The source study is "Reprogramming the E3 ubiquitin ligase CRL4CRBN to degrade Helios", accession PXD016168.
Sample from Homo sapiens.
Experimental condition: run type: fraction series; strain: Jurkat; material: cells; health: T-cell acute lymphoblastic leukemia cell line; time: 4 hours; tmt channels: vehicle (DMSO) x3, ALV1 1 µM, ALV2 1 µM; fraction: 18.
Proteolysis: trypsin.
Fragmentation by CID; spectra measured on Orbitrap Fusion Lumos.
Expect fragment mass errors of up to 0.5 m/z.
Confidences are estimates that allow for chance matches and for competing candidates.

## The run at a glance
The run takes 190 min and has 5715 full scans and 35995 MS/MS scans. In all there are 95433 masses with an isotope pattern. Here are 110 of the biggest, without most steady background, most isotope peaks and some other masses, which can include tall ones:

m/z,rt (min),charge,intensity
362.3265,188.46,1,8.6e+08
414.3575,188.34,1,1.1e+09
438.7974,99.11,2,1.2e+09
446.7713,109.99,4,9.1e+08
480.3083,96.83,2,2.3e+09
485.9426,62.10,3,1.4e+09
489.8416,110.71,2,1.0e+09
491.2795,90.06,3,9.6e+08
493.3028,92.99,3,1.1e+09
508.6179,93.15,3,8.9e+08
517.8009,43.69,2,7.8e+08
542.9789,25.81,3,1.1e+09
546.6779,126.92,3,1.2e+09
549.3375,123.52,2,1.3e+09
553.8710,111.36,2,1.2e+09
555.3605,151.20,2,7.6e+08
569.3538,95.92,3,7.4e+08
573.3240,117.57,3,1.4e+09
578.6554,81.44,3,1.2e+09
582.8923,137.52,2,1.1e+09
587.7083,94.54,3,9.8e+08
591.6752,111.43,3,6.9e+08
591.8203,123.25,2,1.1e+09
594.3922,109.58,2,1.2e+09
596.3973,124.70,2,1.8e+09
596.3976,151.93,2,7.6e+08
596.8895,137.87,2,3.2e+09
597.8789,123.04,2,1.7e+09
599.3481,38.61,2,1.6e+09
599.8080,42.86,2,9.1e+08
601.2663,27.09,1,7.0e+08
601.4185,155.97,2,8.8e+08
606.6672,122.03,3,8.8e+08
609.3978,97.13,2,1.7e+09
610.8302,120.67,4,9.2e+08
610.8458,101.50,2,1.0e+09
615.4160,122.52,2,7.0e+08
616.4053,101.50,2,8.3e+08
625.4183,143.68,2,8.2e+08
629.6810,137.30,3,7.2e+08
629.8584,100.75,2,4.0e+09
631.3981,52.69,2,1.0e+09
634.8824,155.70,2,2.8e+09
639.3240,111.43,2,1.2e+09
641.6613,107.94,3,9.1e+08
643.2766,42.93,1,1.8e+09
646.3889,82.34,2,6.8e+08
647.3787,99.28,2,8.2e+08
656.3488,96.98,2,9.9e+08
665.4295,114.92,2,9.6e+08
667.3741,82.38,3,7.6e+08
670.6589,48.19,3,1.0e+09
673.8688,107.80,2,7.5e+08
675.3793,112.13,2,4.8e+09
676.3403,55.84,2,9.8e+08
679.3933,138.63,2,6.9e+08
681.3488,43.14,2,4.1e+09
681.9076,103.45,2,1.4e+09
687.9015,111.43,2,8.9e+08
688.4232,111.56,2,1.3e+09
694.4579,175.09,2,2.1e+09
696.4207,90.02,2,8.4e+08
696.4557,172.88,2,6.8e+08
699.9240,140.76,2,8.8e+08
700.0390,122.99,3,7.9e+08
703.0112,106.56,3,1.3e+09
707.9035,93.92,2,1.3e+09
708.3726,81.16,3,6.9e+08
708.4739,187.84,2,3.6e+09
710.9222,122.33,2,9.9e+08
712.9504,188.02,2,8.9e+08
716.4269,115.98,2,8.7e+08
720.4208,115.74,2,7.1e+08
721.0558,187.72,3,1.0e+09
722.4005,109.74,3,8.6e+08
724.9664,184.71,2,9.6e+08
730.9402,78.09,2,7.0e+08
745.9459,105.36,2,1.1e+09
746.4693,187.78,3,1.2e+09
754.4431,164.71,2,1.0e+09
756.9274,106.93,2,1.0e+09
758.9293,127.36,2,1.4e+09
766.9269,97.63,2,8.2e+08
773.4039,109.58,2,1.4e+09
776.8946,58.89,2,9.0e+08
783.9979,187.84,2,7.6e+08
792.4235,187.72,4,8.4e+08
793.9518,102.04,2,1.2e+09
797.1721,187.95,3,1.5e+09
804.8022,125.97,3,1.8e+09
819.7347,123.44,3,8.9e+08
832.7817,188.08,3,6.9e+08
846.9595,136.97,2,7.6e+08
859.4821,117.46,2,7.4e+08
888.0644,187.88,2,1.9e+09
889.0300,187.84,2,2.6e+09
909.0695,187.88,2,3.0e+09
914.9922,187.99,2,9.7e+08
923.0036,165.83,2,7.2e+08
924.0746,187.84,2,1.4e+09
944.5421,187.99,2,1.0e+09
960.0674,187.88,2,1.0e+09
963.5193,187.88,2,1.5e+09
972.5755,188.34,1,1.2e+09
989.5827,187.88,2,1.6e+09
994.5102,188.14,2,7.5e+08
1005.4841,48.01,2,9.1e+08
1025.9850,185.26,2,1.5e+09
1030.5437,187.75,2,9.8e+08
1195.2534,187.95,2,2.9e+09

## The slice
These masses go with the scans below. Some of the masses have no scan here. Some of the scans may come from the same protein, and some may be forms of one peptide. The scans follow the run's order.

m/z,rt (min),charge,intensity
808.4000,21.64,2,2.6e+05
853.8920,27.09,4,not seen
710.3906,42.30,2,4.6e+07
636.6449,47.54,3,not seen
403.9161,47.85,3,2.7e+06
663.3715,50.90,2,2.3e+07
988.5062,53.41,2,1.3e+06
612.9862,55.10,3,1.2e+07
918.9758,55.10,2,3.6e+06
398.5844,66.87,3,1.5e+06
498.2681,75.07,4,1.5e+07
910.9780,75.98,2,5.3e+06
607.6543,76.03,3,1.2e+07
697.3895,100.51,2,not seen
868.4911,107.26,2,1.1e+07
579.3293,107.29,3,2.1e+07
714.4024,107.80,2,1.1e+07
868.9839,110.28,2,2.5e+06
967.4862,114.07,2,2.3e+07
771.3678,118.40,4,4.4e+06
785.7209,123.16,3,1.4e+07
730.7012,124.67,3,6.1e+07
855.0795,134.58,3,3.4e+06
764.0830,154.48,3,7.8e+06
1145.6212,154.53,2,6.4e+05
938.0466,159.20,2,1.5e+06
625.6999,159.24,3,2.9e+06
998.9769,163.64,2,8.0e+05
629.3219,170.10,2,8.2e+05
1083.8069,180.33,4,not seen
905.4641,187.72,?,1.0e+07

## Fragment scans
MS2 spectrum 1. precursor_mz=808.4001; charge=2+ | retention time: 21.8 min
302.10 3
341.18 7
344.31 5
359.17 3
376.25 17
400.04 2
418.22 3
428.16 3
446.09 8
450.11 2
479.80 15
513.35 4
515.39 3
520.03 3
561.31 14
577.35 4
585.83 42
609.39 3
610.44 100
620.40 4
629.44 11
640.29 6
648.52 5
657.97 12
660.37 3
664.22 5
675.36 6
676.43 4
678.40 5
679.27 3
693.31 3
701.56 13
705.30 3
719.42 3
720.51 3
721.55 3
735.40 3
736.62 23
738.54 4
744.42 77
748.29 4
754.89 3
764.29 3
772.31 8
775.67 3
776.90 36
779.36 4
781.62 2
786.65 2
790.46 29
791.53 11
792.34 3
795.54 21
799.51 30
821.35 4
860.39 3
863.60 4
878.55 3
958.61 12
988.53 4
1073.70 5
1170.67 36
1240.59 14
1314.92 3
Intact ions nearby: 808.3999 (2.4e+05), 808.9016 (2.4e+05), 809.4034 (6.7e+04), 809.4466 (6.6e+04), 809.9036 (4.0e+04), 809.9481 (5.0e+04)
Candidate: [+42.0106]-TASGSPDYGQPHK[+229.1629] [secure, 99%]
Assignments:
302.10 b3
341.18 b4-H2O
359.17 b4
376.25 y1
418.22 a5
428.16 b5-H2O
446.09 b5
479.80 y6^2
513.35 y2
585.83 y8^2
610.44 y3
629.44 y9^2
640.29 b7-H2O
657.97 y10^2
701.56 y11^2
721.55 y4-NH3
738.54 y4
795.54 y5
799.51 prec-H2O^2
821.35 b8
860.39 b9-H2O
878.55 b9
958.61 y6
988.53 b10-H2O
1073.70 y7
1170.67 y8
1240.59 b12

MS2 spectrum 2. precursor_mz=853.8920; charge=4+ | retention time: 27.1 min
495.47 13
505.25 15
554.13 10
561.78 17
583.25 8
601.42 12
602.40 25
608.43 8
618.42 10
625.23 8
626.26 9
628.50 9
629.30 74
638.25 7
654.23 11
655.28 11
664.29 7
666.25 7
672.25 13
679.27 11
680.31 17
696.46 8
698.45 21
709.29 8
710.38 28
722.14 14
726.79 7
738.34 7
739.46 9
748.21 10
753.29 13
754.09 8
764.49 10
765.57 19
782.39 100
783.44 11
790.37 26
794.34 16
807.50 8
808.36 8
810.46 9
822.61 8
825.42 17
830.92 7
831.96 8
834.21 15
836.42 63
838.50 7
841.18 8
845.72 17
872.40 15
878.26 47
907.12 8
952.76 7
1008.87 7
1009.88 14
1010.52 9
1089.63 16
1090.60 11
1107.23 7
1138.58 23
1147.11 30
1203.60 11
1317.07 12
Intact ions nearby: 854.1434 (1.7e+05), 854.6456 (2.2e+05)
Candidate: [+229.1629]-QHISSPELNC[+57.0215]NNEINGHTNETNTEM[+15.9949]QR [secure, 98%]
Assignments:
608.43 b3
618.42 b9^2
680.31 y5
698.45 b10^2
726.79 y18^3
782.39 b5
783.44 b5 M+1
794.34 y6
830.92 y14^2
952.76 y16^2
1089.63 y18^2

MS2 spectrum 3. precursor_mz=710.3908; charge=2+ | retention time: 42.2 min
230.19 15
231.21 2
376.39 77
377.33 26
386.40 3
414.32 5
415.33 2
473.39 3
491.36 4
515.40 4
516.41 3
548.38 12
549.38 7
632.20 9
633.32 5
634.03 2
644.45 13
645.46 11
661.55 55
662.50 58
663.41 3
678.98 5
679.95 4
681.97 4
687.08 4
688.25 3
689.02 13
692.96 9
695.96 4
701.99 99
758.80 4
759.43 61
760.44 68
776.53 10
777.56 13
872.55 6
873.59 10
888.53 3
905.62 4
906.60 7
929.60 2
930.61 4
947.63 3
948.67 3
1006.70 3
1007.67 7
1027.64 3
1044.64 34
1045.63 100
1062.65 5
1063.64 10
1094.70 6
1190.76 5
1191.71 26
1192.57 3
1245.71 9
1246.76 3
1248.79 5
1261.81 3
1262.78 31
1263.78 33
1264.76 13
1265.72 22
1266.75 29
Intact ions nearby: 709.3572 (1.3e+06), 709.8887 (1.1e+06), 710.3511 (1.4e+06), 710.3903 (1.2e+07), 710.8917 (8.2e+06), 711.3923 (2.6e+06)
Candidate: [+229.1629]-PSTEDLGDK[+229.1629] [secure, 99%]
Assignments:
376.39 y1
377.33 y1 M+1
386.40 a2
414.32 b2
473.39 y2-H2O
491.36 y2
515.40 b3
548.38 y3
644.45 b4
661.55 y4
759.43 b5
776.53 y5
872.55 b6
888.53 y6-NH3
905.62 y6
929.60 b7
1006.70 y7
1044.64 b8

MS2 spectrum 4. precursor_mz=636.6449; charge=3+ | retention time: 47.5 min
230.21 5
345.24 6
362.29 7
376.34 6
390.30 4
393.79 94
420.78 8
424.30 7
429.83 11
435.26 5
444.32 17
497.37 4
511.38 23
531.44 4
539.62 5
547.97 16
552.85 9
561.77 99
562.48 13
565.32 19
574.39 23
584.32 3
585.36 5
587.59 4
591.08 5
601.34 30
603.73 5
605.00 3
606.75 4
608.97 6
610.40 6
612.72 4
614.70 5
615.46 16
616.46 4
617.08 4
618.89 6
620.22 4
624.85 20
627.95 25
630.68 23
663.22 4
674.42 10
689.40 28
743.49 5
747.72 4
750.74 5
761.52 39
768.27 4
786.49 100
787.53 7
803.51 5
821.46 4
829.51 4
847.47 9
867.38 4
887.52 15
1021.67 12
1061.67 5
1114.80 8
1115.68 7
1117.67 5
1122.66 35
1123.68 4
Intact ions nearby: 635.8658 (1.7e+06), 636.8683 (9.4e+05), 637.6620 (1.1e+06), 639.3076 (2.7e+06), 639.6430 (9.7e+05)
Candidate: [+229.1629]-SLEDSPYTPPSDSQR [secure, 99%]
Assignments:
345.24 y6^2
390.30 y3
393.79 y7^2
429.83 b6^2
444.32 y8^2
511.38 b7^2
531.44 a3
552.85 b8-H2O^2
561.77 b8^2
565.32 y10-H2O^2
574.39 y10^2 or y5-H2O
601.34 b9-H2O^2
610.40 b9^2
630.68 prec-H2O^3
674.42 b4
689.40 y6
743.49 b5-H2O
761.52 b5
786.49 y7
803.51 b13^2
887.52 y8
1021.67 b7
1122.66 b8
1123.68 b8 M+1

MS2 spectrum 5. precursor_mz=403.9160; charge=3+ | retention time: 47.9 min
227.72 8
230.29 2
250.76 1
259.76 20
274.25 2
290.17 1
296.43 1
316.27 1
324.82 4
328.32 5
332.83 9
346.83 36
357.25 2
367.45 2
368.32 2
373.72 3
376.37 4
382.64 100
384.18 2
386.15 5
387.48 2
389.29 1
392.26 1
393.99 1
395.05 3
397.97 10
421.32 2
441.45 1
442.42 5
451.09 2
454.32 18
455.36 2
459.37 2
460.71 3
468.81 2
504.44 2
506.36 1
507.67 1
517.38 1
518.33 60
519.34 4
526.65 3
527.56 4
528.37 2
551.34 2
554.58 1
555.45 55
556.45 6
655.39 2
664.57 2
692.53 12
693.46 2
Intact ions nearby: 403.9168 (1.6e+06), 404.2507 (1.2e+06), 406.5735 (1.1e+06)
Candidate: [+229.1629]-VLLHPM[+15.9949]VR [secure, 99%]
Assignments:
259.76 y4^2
328.32 y5^2
346.83 b4^2
397.97 prec-H2O^3
421.32 y3
442.42 b2
468.81 b6^2
518.33 y4 or b7^2
527.56 a3
555.45 b3
556.45 b3 M+1
692.53 b4
693.46 b4 M+1

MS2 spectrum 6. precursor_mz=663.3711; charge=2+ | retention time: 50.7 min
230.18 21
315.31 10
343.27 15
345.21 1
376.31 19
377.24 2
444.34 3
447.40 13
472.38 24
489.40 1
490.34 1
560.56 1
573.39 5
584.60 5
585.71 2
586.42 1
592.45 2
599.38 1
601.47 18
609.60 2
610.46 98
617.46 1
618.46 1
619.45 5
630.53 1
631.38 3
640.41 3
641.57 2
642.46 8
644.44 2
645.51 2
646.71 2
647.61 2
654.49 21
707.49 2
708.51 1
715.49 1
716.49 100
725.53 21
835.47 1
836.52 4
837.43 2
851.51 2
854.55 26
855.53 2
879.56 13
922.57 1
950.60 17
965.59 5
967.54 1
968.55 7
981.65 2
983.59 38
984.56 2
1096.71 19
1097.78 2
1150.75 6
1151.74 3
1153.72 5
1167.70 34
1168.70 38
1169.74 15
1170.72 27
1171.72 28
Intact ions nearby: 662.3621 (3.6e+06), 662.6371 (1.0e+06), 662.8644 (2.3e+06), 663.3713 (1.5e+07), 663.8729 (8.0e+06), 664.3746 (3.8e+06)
Candidate: [+229.1629]-IEEDYAK[+229.1629] [secure, 99%]
Assignments:
315.31 a1
343.27 b1
376.31 y1
377.24 y1 M+1
444.34 a2
447.40 y2
472.38 b2
573.39 a3
601.47 b3
610.46 y3
654.49 prec-H2O^2
707.49 y4-H2O
716.49 b4
725.53 y4
836.52 y5-H2O
854.55 y5
855.53 y5 M+1
879.56 b5
950.60 b6
965.59 y6-H2O
983.59 y6
984.56 y6 M+1

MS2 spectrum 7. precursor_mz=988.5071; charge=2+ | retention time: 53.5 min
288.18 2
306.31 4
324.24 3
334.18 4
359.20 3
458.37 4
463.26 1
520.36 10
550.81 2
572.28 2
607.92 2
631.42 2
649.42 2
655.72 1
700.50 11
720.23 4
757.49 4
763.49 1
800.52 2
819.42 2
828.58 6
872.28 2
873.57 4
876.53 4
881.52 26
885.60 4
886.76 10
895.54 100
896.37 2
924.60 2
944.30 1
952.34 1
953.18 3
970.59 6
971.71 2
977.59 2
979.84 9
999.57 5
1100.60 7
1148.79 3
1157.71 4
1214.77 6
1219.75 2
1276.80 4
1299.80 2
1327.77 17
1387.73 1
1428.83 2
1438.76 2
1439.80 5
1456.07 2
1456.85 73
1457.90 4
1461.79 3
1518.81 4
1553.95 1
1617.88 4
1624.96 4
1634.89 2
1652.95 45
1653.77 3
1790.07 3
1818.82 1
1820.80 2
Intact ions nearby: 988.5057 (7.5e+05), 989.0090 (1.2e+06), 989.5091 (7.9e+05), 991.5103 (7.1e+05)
Candidate: [+229.1629]-EVGGQGAGNTGGLEPVHPA [secure, 99%]
Assignments:
306.31 y3-H2O
324.24 y3
359.20 b1
458.37 b2
520.36 y5
631.42 y6-H2O
649.42 y6
700.50 b5
757.49 b6
819.42 y8
828.58 b7
876.53 y9
885.60 b8
886.76 b17-H2O^2
895.54 b17^2
979.84 prec-H2O^2
999.57 b9
1100.60 b10
1148.79 y12
1157.71 b11
1214.77 b12
1276.80 y14
1327.77 b13
1428.83 a14
1438.76 b14-H2O
1439.80 b14-NH3
1456.85 b14
1457.90 b14 M+1
1461.79 y16
1518.81 y17
1553.95 b15
1617.88 y18
1624.96 a16
1634.89 b16-H2O
1652.95 b16
1653.77 b16 M+1
1790.07 b17

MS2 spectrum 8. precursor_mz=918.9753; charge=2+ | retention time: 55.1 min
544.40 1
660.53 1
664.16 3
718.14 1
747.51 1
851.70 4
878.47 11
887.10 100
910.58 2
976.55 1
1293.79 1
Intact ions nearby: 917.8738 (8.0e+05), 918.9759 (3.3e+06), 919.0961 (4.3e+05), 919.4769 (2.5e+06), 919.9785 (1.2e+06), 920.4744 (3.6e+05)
Candidate: [+229.1629]-GAWGNNM[+15.9949]NSGLNK[+229.1629] [probable, 90%]
Assignments:
544.40 b3
660.53 y4
747.51 y5
976.55 b7

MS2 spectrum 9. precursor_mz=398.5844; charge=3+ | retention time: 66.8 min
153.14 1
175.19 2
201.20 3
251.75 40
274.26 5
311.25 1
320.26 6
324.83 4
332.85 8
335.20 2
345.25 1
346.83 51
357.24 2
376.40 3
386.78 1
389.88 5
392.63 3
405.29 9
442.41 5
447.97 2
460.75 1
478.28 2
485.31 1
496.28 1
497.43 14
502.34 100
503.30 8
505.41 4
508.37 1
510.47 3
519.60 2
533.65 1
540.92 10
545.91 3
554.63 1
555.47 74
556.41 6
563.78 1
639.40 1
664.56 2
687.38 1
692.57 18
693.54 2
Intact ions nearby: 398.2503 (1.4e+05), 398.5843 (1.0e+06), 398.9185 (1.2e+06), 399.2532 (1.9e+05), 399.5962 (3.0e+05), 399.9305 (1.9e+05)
Relative to scan 5, this peptide measures about 15.99 Da lighter. Shared peaks include that scan's b2, b3, b4 and b4^2. Moved by the same mass, divided by the ion's charge: that scan's y3 to 405.29, y4^2 to 251.75, y5^2 to 320.26.
Candidate: [+229.1629]-VLLHPMVR [secure, 99%]
Assignments:
175.19 y1
251.75 y4^2
274.26 y2
320.26 y5^2
346.83 b4^2
405.29 y3
442.41 b2
502.34 y4
503.30 y4 M+1
510.47 b7^2
555.47 b3
556.41 b3 M+1
639.40 y5
692.57 b4
693.54 b4 M+1

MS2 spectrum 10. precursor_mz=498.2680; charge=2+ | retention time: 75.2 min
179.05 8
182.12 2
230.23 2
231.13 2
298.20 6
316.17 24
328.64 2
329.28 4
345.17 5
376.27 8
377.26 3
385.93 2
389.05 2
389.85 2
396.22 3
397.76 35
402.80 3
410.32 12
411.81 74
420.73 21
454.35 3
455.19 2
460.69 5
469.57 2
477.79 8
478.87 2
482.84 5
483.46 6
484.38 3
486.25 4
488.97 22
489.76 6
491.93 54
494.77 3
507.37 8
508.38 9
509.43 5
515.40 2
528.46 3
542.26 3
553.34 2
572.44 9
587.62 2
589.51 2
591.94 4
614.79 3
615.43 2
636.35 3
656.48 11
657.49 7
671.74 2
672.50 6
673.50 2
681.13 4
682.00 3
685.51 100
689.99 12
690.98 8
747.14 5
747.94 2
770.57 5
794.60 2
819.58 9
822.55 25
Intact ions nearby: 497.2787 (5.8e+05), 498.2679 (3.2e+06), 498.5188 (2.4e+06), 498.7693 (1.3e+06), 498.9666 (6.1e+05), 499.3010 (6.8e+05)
Candidate: unidentified

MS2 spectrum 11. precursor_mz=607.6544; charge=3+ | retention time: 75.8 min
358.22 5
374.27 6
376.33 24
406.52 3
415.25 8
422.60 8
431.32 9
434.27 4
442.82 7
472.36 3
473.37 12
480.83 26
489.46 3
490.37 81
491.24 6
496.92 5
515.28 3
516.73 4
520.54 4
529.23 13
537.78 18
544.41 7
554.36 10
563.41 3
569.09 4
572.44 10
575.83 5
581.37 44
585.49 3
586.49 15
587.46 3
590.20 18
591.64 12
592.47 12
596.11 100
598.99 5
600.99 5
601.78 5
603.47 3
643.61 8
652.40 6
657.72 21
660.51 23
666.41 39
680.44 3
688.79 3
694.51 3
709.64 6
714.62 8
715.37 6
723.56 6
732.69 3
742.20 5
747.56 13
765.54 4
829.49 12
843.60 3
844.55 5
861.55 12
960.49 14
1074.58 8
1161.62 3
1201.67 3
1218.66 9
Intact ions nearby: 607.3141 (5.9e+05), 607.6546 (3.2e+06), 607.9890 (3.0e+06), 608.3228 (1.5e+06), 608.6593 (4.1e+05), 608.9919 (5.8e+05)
Compared with scan 8, the neutral mass is about 15.99 Da lighter. Recurring here: scan 8's b3, y4 and y5. Moved by the same mass: that scan's b7 to 960.49.
Candidate: [+229.1629]-GAWGNNMNSGLNK[+229.1629] [secure, 99%]
Assignments:
374.27 y5^2
376.33 y1
415.25 b6^2
431.32 y6^2
473.37 y2-NH3
480.83 b7^2
490.37 y2
491.24 y2 M+1
496.92 y7^2
537.78 b8^2
544.41 b3
572.44 b9-H2O^2
581.37 b9^2
585.49 y3-H2O
586.49 y3-NH3
587.46 y3-NH3 M+1
603.47 y3
660.51 y4
666.41 b11^2
714.62 b12-H2O^2
715.37 b5
747.56 y5
829.49 b6
843.60 y6-H2O
844.55 y6-NH3
861.55 y6
960.49 b7
1074.58 b8
1161.62 b9
1218.66 b10

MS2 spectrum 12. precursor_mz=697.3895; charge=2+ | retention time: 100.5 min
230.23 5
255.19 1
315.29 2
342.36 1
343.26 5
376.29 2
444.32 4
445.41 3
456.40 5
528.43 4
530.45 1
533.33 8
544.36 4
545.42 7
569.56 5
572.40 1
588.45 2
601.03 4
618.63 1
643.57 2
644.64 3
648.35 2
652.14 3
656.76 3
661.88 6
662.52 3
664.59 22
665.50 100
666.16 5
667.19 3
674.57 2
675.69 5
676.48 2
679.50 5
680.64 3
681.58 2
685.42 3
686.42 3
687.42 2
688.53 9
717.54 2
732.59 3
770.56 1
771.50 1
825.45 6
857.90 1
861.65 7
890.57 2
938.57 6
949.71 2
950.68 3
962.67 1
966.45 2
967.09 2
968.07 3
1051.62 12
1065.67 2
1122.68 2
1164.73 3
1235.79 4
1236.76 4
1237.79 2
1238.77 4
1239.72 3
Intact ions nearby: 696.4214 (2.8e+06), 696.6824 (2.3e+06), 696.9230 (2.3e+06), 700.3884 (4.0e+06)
Candidate: [+229.1629]-ILLYETC[+57.0215]PR [secure, 99%]
Assignments:
315.29 a1
343.26 b1
456.40 b2
533.33 y4
569.56 b3
662.52 y5
688.53 prec-H2O^2
732.59 b4
825.45 y6
861.65 b5
938.57 y7
962.67 b6
1051.62 y8
1122.68 b7

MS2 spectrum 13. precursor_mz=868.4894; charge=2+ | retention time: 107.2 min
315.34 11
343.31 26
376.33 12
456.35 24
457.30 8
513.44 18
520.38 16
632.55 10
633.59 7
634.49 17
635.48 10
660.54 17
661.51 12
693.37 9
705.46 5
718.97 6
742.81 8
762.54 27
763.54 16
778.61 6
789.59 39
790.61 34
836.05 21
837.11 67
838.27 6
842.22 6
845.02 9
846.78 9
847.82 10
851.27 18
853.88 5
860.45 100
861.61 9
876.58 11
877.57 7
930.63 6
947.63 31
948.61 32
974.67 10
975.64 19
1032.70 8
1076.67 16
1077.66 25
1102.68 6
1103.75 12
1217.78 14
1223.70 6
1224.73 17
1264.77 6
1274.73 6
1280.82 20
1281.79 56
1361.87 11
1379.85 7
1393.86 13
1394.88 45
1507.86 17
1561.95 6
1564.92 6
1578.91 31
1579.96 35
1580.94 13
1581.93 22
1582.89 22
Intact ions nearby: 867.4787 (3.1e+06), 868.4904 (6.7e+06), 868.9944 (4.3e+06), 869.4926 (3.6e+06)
Candidate: [+229.1629]-LLGFEANGANGSK[+229.1629] [secure, 99%]
Assignments:
315.34 a1
343.31 b1
376.33 y1
456.35 b2
457.30 b2 M+1
513.44 b3
520.38 y3
632.55 a4
634.49 y4
660.54 b4
705.46 y5
762.54 y6
763.54 y6 M+1
789.59 b5
876.58 y7
877.57 y7 M+1
930.63 y8-NH3
947.63 y8
974.67 b7
1076.67 y9
1102.68 b9
1223.70 y10
1280.82 y11
1393.86 y12

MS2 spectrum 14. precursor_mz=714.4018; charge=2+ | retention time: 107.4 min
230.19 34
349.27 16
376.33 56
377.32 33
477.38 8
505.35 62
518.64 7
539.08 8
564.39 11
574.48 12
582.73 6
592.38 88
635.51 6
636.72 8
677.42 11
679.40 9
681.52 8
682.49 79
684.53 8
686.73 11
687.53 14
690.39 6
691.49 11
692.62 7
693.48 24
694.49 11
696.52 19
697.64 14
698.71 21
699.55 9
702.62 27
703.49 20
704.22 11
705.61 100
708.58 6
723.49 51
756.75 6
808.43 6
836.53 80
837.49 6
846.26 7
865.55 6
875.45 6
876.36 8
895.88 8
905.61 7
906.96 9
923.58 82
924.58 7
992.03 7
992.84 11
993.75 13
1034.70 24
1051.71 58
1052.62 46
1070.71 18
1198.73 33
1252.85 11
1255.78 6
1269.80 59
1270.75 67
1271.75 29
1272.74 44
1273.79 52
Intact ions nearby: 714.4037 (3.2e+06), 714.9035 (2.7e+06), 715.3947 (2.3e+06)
Candidate: [+229.1629]-FQSLMSEK[+229.1629] [secure, 99%]
Assignments:
349.27 a1
376.33 y1
477.38 a2
505.35 y2 or b2
564.39 a3
574.48 b3-H2O or y3-H2O
592.38 y3 or b3
687.53 b4-H2O
705.61 prec-H2O^2
723.49 y4
808.43 a5
836.53 y5
837.49 y5 M+1
923.58 y6
924.58 y6 M+1
1034.70 y7-NH3 or b7-H2O
1051.71 y7

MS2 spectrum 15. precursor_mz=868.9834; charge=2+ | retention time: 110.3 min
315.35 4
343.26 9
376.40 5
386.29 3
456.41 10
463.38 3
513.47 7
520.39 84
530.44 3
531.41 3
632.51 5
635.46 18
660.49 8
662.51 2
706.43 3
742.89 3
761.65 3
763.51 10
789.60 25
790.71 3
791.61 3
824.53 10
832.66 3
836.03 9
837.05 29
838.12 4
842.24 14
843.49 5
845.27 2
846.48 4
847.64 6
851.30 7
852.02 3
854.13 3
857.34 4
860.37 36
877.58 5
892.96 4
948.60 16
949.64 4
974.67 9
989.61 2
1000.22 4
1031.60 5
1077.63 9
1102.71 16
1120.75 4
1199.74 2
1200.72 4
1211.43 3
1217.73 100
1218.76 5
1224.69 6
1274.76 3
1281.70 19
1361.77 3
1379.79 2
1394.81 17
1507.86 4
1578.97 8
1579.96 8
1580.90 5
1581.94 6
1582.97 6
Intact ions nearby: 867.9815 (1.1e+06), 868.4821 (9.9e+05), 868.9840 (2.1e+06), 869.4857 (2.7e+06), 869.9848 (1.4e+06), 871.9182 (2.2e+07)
Against scan 13, this peptide measures about 0.99 Da heavier. Recurring here: scan 13's b2, b3, b4, b5, b7, b9, y1 and y3.
Candidate: [+229.1629]-LLGFEANGAN[+0.9840]GSK[+229.1629] [secure, 99%]
Assignments:
315.35 a1
343.26 b1
376.40 y1
456.41 b2
463.38 y2
513.47 b3
520.39 y3
632.51 a4
635.46 y4
660.49 b4
706.43 y5
761.65 a5
763.51 y6
789.60 b5
790.71 b5 M+1
832.66 a6
860.37 prec-H2O^2
877.58 y7
948.60 y8
949.64 y8 M+1
974.67 b7
1031.60 b8
1077.63 y9
1102.71 b9
1199.74 b10-H2O
1200.72 b10-NH3
1217.73 b10
1218.76 b10 M+1
1224.69 y10
1274.76 b11
1281.70 y11
1361.77 b12
1394.81 y12

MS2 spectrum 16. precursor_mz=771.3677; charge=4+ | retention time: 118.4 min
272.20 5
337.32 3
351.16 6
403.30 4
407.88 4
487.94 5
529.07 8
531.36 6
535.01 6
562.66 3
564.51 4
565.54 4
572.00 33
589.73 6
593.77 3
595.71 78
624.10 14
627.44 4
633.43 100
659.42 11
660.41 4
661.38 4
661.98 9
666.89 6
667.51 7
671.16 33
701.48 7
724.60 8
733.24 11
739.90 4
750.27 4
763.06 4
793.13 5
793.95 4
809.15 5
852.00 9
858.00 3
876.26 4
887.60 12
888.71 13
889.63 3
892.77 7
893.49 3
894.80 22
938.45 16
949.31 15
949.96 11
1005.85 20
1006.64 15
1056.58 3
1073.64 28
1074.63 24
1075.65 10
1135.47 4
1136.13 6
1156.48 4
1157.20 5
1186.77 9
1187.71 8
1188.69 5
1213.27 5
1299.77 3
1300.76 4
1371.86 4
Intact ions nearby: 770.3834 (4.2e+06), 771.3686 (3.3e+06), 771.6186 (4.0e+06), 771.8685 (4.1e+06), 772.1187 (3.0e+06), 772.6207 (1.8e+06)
Candidate: [+229.1629]-SSC[+57.0215]HIC[+57.0215]TAADDHQALIWDIQQMPR [secure, 99%]
Assignments:
272.20 y2
403.30 y3
407.88 b5^2
487.94 b6^2
529.07 b12^3
531.36 y4
564.51 b3
572.00 b13^3
595.71 b14^3
633.43 b15^3
659.42 y5
660.41 y5 M+1
666.89 b10^2
701.48 b4
724.60 b11^2
750.27 y12^2
793.13 b12^2
876.26 y14^2
887.60 y7
949.31 b15^2
1005.85 b16^2
1056.58 y8-NH3
1073.64 y8
1074.63 y8 M+1
1186.77 y9
1299.77 y10

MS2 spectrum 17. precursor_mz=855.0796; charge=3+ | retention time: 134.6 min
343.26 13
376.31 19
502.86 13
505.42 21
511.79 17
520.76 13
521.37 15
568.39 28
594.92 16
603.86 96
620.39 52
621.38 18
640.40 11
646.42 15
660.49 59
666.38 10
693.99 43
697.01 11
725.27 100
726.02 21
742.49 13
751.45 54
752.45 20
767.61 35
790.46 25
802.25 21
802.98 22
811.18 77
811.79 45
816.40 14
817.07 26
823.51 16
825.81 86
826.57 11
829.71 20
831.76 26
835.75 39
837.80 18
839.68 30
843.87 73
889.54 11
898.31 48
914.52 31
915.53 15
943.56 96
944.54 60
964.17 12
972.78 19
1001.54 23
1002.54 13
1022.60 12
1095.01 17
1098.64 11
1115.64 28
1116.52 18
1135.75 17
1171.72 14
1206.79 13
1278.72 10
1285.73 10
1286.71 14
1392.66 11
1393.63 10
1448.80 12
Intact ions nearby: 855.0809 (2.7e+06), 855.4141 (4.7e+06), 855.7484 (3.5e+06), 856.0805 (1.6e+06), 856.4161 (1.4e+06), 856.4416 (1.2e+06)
Candidate: [+229.1629]-LVGGGESNPMNYNSYMDEK[+229.1629] [secure, 99%]
Assignments:
343.26 b1
376.31 y1
505.42 y2
511.79 b9-H2O^2
520.76 b9^2
620.39 y3
621.38 y3 M+1
697.01 y9^2
725.27 b12^2
742.49 b6
751.45 y4
752.45 y4 M+1
811.18 y11^2
816.40 b14-H2O^2
825.81 b14^2
914.52 y5
915.53 y5 M+1
943.56 b8
944.54 b8 M+1
972.78 b16^2
1001.54 y6
1002.54 y6 M+1
1022.60 b9-H2O
1115.64 y7
1116.52 y7 M+1
1171.72 b10
1278.72 y8
1285.73 b11
1392.66 y9
1393.63 y9 M+1
1448.80 b12

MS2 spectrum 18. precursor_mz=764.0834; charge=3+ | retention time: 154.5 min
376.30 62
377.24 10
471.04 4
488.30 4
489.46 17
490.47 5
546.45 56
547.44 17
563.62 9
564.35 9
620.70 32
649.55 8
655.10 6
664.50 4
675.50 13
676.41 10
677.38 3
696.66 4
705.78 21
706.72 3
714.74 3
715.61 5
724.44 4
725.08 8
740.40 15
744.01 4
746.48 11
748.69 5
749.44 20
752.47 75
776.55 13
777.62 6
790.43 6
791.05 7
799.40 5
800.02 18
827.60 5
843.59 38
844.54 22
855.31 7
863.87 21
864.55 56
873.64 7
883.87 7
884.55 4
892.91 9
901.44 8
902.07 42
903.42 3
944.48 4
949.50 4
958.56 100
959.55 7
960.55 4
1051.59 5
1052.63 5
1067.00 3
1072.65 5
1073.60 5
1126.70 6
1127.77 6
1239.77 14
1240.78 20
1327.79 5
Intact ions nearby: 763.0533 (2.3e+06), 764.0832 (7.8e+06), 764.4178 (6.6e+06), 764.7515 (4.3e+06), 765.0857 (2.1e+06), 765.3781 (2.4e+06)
Candidate: [+229.1629]-IN[+0.9840]GEAQPWLSTSTEGLK[+229.1629] [probable, 90%]
Assignments:
376.30 y1
377.24 y1 M+1
489.46 y2
490.47 y2 M+1
546.45 y3
547.44 y3 M+1
563.62 b8^2
620.70 b9^2
675.50 y4
724.44 y11^2
776.55 y5
777.62 y5 M+1
843.59 b6
844.54 b6 M+1
1051.59 y8
1126.70 b8
1239.77 b9

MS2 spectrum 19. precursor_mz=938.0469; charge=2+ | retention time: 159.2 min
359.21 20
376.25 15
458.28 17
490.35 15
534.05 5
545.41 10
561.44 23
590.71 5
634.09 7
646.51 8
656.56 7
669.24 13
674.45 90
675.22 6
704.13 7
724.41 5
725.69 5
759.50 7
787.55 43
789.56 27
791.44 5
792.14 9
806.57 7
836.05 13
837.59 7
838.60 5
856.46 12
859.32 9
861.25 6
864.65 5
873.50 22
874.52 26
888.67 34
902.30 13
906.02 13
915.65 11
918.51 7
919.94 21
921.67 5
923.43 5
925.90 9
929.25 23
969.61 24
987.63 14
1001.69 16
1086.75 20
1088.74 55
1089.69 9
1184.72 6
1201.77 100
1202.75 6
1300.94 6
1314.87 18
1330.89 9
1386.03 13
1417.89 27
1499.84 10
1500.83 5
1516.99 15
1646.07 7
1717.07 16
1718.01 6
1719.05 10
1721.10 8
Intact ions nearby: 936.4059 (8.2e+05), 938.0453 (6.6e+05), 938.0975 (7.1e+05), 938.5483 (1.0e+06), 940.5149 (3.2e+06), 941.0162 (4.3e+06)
Candidate: [+229.1629]-EVSEISIVDIANK[+229.1629] [secure, 99%]
Assignments:
359.21 b1
376.25 y1
458.28 b2
490.35 y2
545.41 b3
561.44 y3
646.51 a4
674.45 b4 or y4
759.50 a5
787.55 b5
789.56 y5
856.46 b6-H2O
874.52 b6
888.67 y6
929.25 prec-H2O^2
969.61 b7-H2O
987.63 b7
1001.69 y7
1086.75 b8
1088.74 y8
1089.69 y8 M+1
1201.77 y9
1202.75 y9 M+1
1314.87 b10
1330.89 y10
1417.89 y11
1499.84 b12
1500.83 b12 M+1
1516.99 y12

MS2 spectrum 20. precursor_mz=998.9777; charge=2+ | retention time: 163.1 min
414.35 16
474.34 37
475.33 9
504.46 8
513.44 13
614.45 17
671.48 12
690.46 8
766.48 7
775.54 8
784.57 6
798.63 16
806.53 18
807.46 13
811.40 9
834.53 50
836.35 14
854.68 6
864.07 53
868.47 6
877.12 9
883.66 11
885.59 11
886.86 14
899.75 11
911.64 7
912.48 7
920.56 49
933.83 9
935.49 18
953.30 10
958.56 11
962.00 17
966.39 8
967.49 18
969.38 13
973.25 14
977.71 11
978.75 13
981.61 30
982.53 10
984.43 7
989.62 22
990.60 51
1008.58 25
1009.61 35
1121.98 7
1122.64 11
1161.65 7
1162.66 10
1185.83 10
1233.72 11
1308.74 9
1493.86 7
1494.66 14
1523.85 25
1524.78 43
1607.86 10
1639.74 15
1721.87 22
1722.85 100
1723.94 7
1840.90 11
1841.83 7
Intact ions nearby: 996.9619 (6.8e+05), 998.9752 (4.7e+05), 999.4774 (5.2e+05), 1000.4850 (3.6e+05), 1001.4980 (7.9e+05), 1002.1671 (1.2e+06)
Candidate: [+229.1629]-EDGSFAGDIWGEIDTR [probable, 90%]
Assignments:
474.34 b2
475.33 b2 M+1
504.46 y4
513.44 b3-H2O
690.46 y6
836.35 b6
989.62 y8
1008.58 b8
1161.65 y10
1493.86 b12
1523.85 y14
1721.87 b14

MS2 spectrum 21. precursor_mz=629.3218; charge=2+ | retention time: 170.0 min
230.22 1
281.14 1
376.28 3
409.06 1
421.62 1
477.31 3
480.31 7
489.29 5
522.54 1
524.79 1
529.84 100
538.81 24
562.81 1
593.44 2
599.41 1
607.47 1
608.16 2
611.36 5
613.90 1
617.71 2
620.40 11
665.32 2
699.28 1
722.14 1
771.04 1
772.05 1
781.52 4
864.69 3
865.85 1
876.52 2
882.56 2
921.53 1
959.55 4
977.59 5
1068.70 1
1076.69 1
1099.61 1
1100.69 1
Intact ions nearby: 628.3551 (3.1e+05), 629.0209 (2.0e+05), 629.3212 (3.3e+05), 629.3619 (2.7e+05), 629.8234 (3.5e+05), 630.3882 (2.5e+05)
Candidate: [+229.1629]-YEAPWTVY [probable, 90%]
Assignments:
593.44 b3
620.40 prec-H2O^2
665.32 y5
876.52 b5
959.55 b6-H2O
977.59 b6
1076.69 b7

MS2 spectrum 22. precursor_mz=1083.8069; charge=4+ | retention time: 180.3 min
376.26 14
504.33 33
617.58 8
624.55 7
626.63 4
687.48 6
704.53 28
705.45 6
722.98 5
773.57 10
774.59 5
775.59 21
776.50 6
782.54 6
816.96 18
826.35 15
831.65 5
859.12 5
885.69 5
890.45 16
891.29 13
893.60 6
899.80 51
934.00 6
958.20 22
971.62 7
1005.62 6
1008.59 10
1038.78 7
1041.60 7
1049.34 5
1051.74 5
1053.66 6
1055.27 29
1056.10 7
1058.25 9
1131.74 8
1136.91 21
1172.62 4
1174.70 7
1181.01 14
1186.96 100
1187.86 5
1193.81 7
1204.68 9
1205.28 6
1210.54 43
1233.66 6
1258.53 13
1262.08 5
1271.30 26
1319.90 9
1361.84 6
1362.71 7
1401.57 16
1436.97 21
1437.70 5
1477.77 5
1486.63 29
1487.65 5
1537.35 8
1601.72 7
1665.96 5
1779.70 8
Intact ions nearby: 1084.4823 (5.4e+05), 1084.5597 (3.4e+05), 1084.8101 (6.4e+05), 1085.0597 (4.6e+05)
Candidate: [+229.1629]-LPLQQHETASQTSFPDVYNEGTQAVTEENIASLQK[+229.1629] [secure, 99%]
Assignments:
376.26 y1
504.33 y2
617.58 y3
624.55 b9^2
687.48 y4-NH3
704.53 y4
705.45 y4 M+1
773.57 b12-H2O^2
775.59 y5
776.50 y5 M+1
782.54 b12^2
826.35 b13^2
899.80 b14^2
1005.62 b16^2
1055.27 b17^2
1131.74 y8
1136.91 b18^2
1193.81 b19^2
1210.54 y20-H2O^2 or b31^3
1258.53 b20^2
1361.84 y10
1401.57 b23^2
1436.97 b24^2
1486.63 b25^2
1665.96 b28^2

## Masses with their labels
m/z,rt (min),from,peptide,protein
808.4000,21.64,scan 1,[+42.0106]-TASGSPDYGQPHK[+229.1629],FLI1
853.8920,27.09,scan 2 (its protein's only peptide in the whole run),[+229.1629]-QHISSPELNC[+57.0215]NNEINGHTNETNTEM[+15.9949]QR,SGO2 (rests on one peptide)
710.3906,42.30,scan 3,[+229.1629]-PSTEDLGDK[+229.1629],SUMO1
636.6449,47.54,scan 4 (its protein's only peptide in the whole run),[+229.1629]-SLEDSPYTPPSDSQR,WDR17 (rests on one peptide)
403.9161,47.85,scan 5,[+229.1629]-VLLHPM[+15.9949]VR,VARS2
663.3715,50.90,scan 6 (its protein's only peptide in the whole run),[+229.1629]-IEEDYAK[+229.1629],GAS7 (rests on one peptide)
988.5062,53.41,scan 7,[+229.1629]-EVGGQGAGNTGGLEPVHPA,IRF2BP2
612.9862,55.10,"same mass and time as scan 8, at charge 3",[+229.1629]-GAWGNNM[+15.9949]NSGLNK[+229.1629],FLI1
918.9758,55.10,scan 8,[+229.1629]-GAWGNNM[+15.9949]NSGLNK[+229.1629],FLI1
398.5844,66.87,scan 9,[+229.1629]-VLLHPMVR,VARS2
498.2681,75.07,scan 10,unassigned,-
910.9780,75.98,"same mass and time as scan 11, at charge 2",[+229.1629]-GAWGNNMNSGLNK[+229.1629],FLI1
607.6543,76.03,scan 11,[+229.1629]-GAWGNNMNSGLNK[+229.1629],FLI1
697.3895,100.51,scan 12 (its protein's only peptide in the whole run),[+229.1629]-ILLYETC[+57.0215]PR,CD1B (rests on one peptide)
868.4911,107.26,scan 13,[+229.1629]-LLGFEANGANGSK[+229.1629],IRF2BP2
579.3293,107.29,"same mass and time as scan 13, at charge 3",[+229.1629]-LLGFEANGANGSK[+229.1629],IRF2BP2
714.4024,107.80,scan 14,[+229.1629]-FQSLMSEK[+229.1629],GOLGB1
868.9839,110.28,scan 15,[+229.1629]-LLGFEANGAN[+0.9840]GSK[+229.1629],IRF2BP2
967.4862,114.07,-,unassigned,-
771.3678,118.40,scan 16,[+229.1629]-SSC[+57.0215]HIC[+57.0215]TAADDHQALIWDIQQMPR,DCAF7
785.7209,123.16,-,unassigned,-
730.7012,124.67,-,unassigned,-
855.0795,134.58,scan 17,[+229.1629]-LVGGGESNPMNYNSYMDEK[+229.1629],FLI1
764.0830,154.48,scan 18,[+229.1629]-IN[+0.9840]GEAQPWLSTSTEGLK[+229.1629],IRF2BP2
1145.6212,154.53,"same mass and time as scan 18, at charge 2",[+229.1629]-IN[+0.9840]GEAQPWLSTSTEGLK[+229.1629],IRF2BP2
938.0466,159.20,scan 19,[+229.1629]-EVSEISIVDIANK[+229.1629],GOLGB1
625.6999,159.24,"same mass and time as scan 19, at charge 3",[+229.1629]-EVSEISIVDIANK[+229.1629],GOLGB1
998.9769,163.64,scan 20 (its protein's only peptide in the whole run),[+229.1629]-EDGSFAGDIWGEIDTR,RABGGTB (rests on one peptide)
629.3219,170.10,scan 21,[+229.1629]-YEAPWTVY,DCAF7
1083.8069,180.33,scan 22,[+229.1629]-LPLQQHETASQTSFPDVYNEGTQAVTEENIASLQK[+229.1629],GOLGB1
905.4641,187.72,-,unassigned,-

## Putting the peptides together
- Scans 1, 8, 11 and 17: 3 peptides of Friend leukemia integration 1 transcription factor (FLI1, Q01543). These scans cover residues 35-47, 91-109 and 228-240 of its 452 residues.
- Scans 7, 13, 15 and 18: 3 peptides of Interferon regulatory factor 2-binding protein 2 (IRF2BP2, Q7Z5L9). These scans cover residues 336-348, 372-388 and 473-491 of its 587 residues.
- Scans 14, 19 and 22: 3 peptides of Golgin subfamily B member 1 (GOLGB1, Q14789). These scans cover residues 441-475, 523-535 and 1742-1749 of its 3259 residues.
- Scans 16 and 21: 2 peptides of DDB1- and CUL4-associated factor 7 (DCAF7, P61962). These scans cover residues 13-20 and 278-301 of its 342 residues.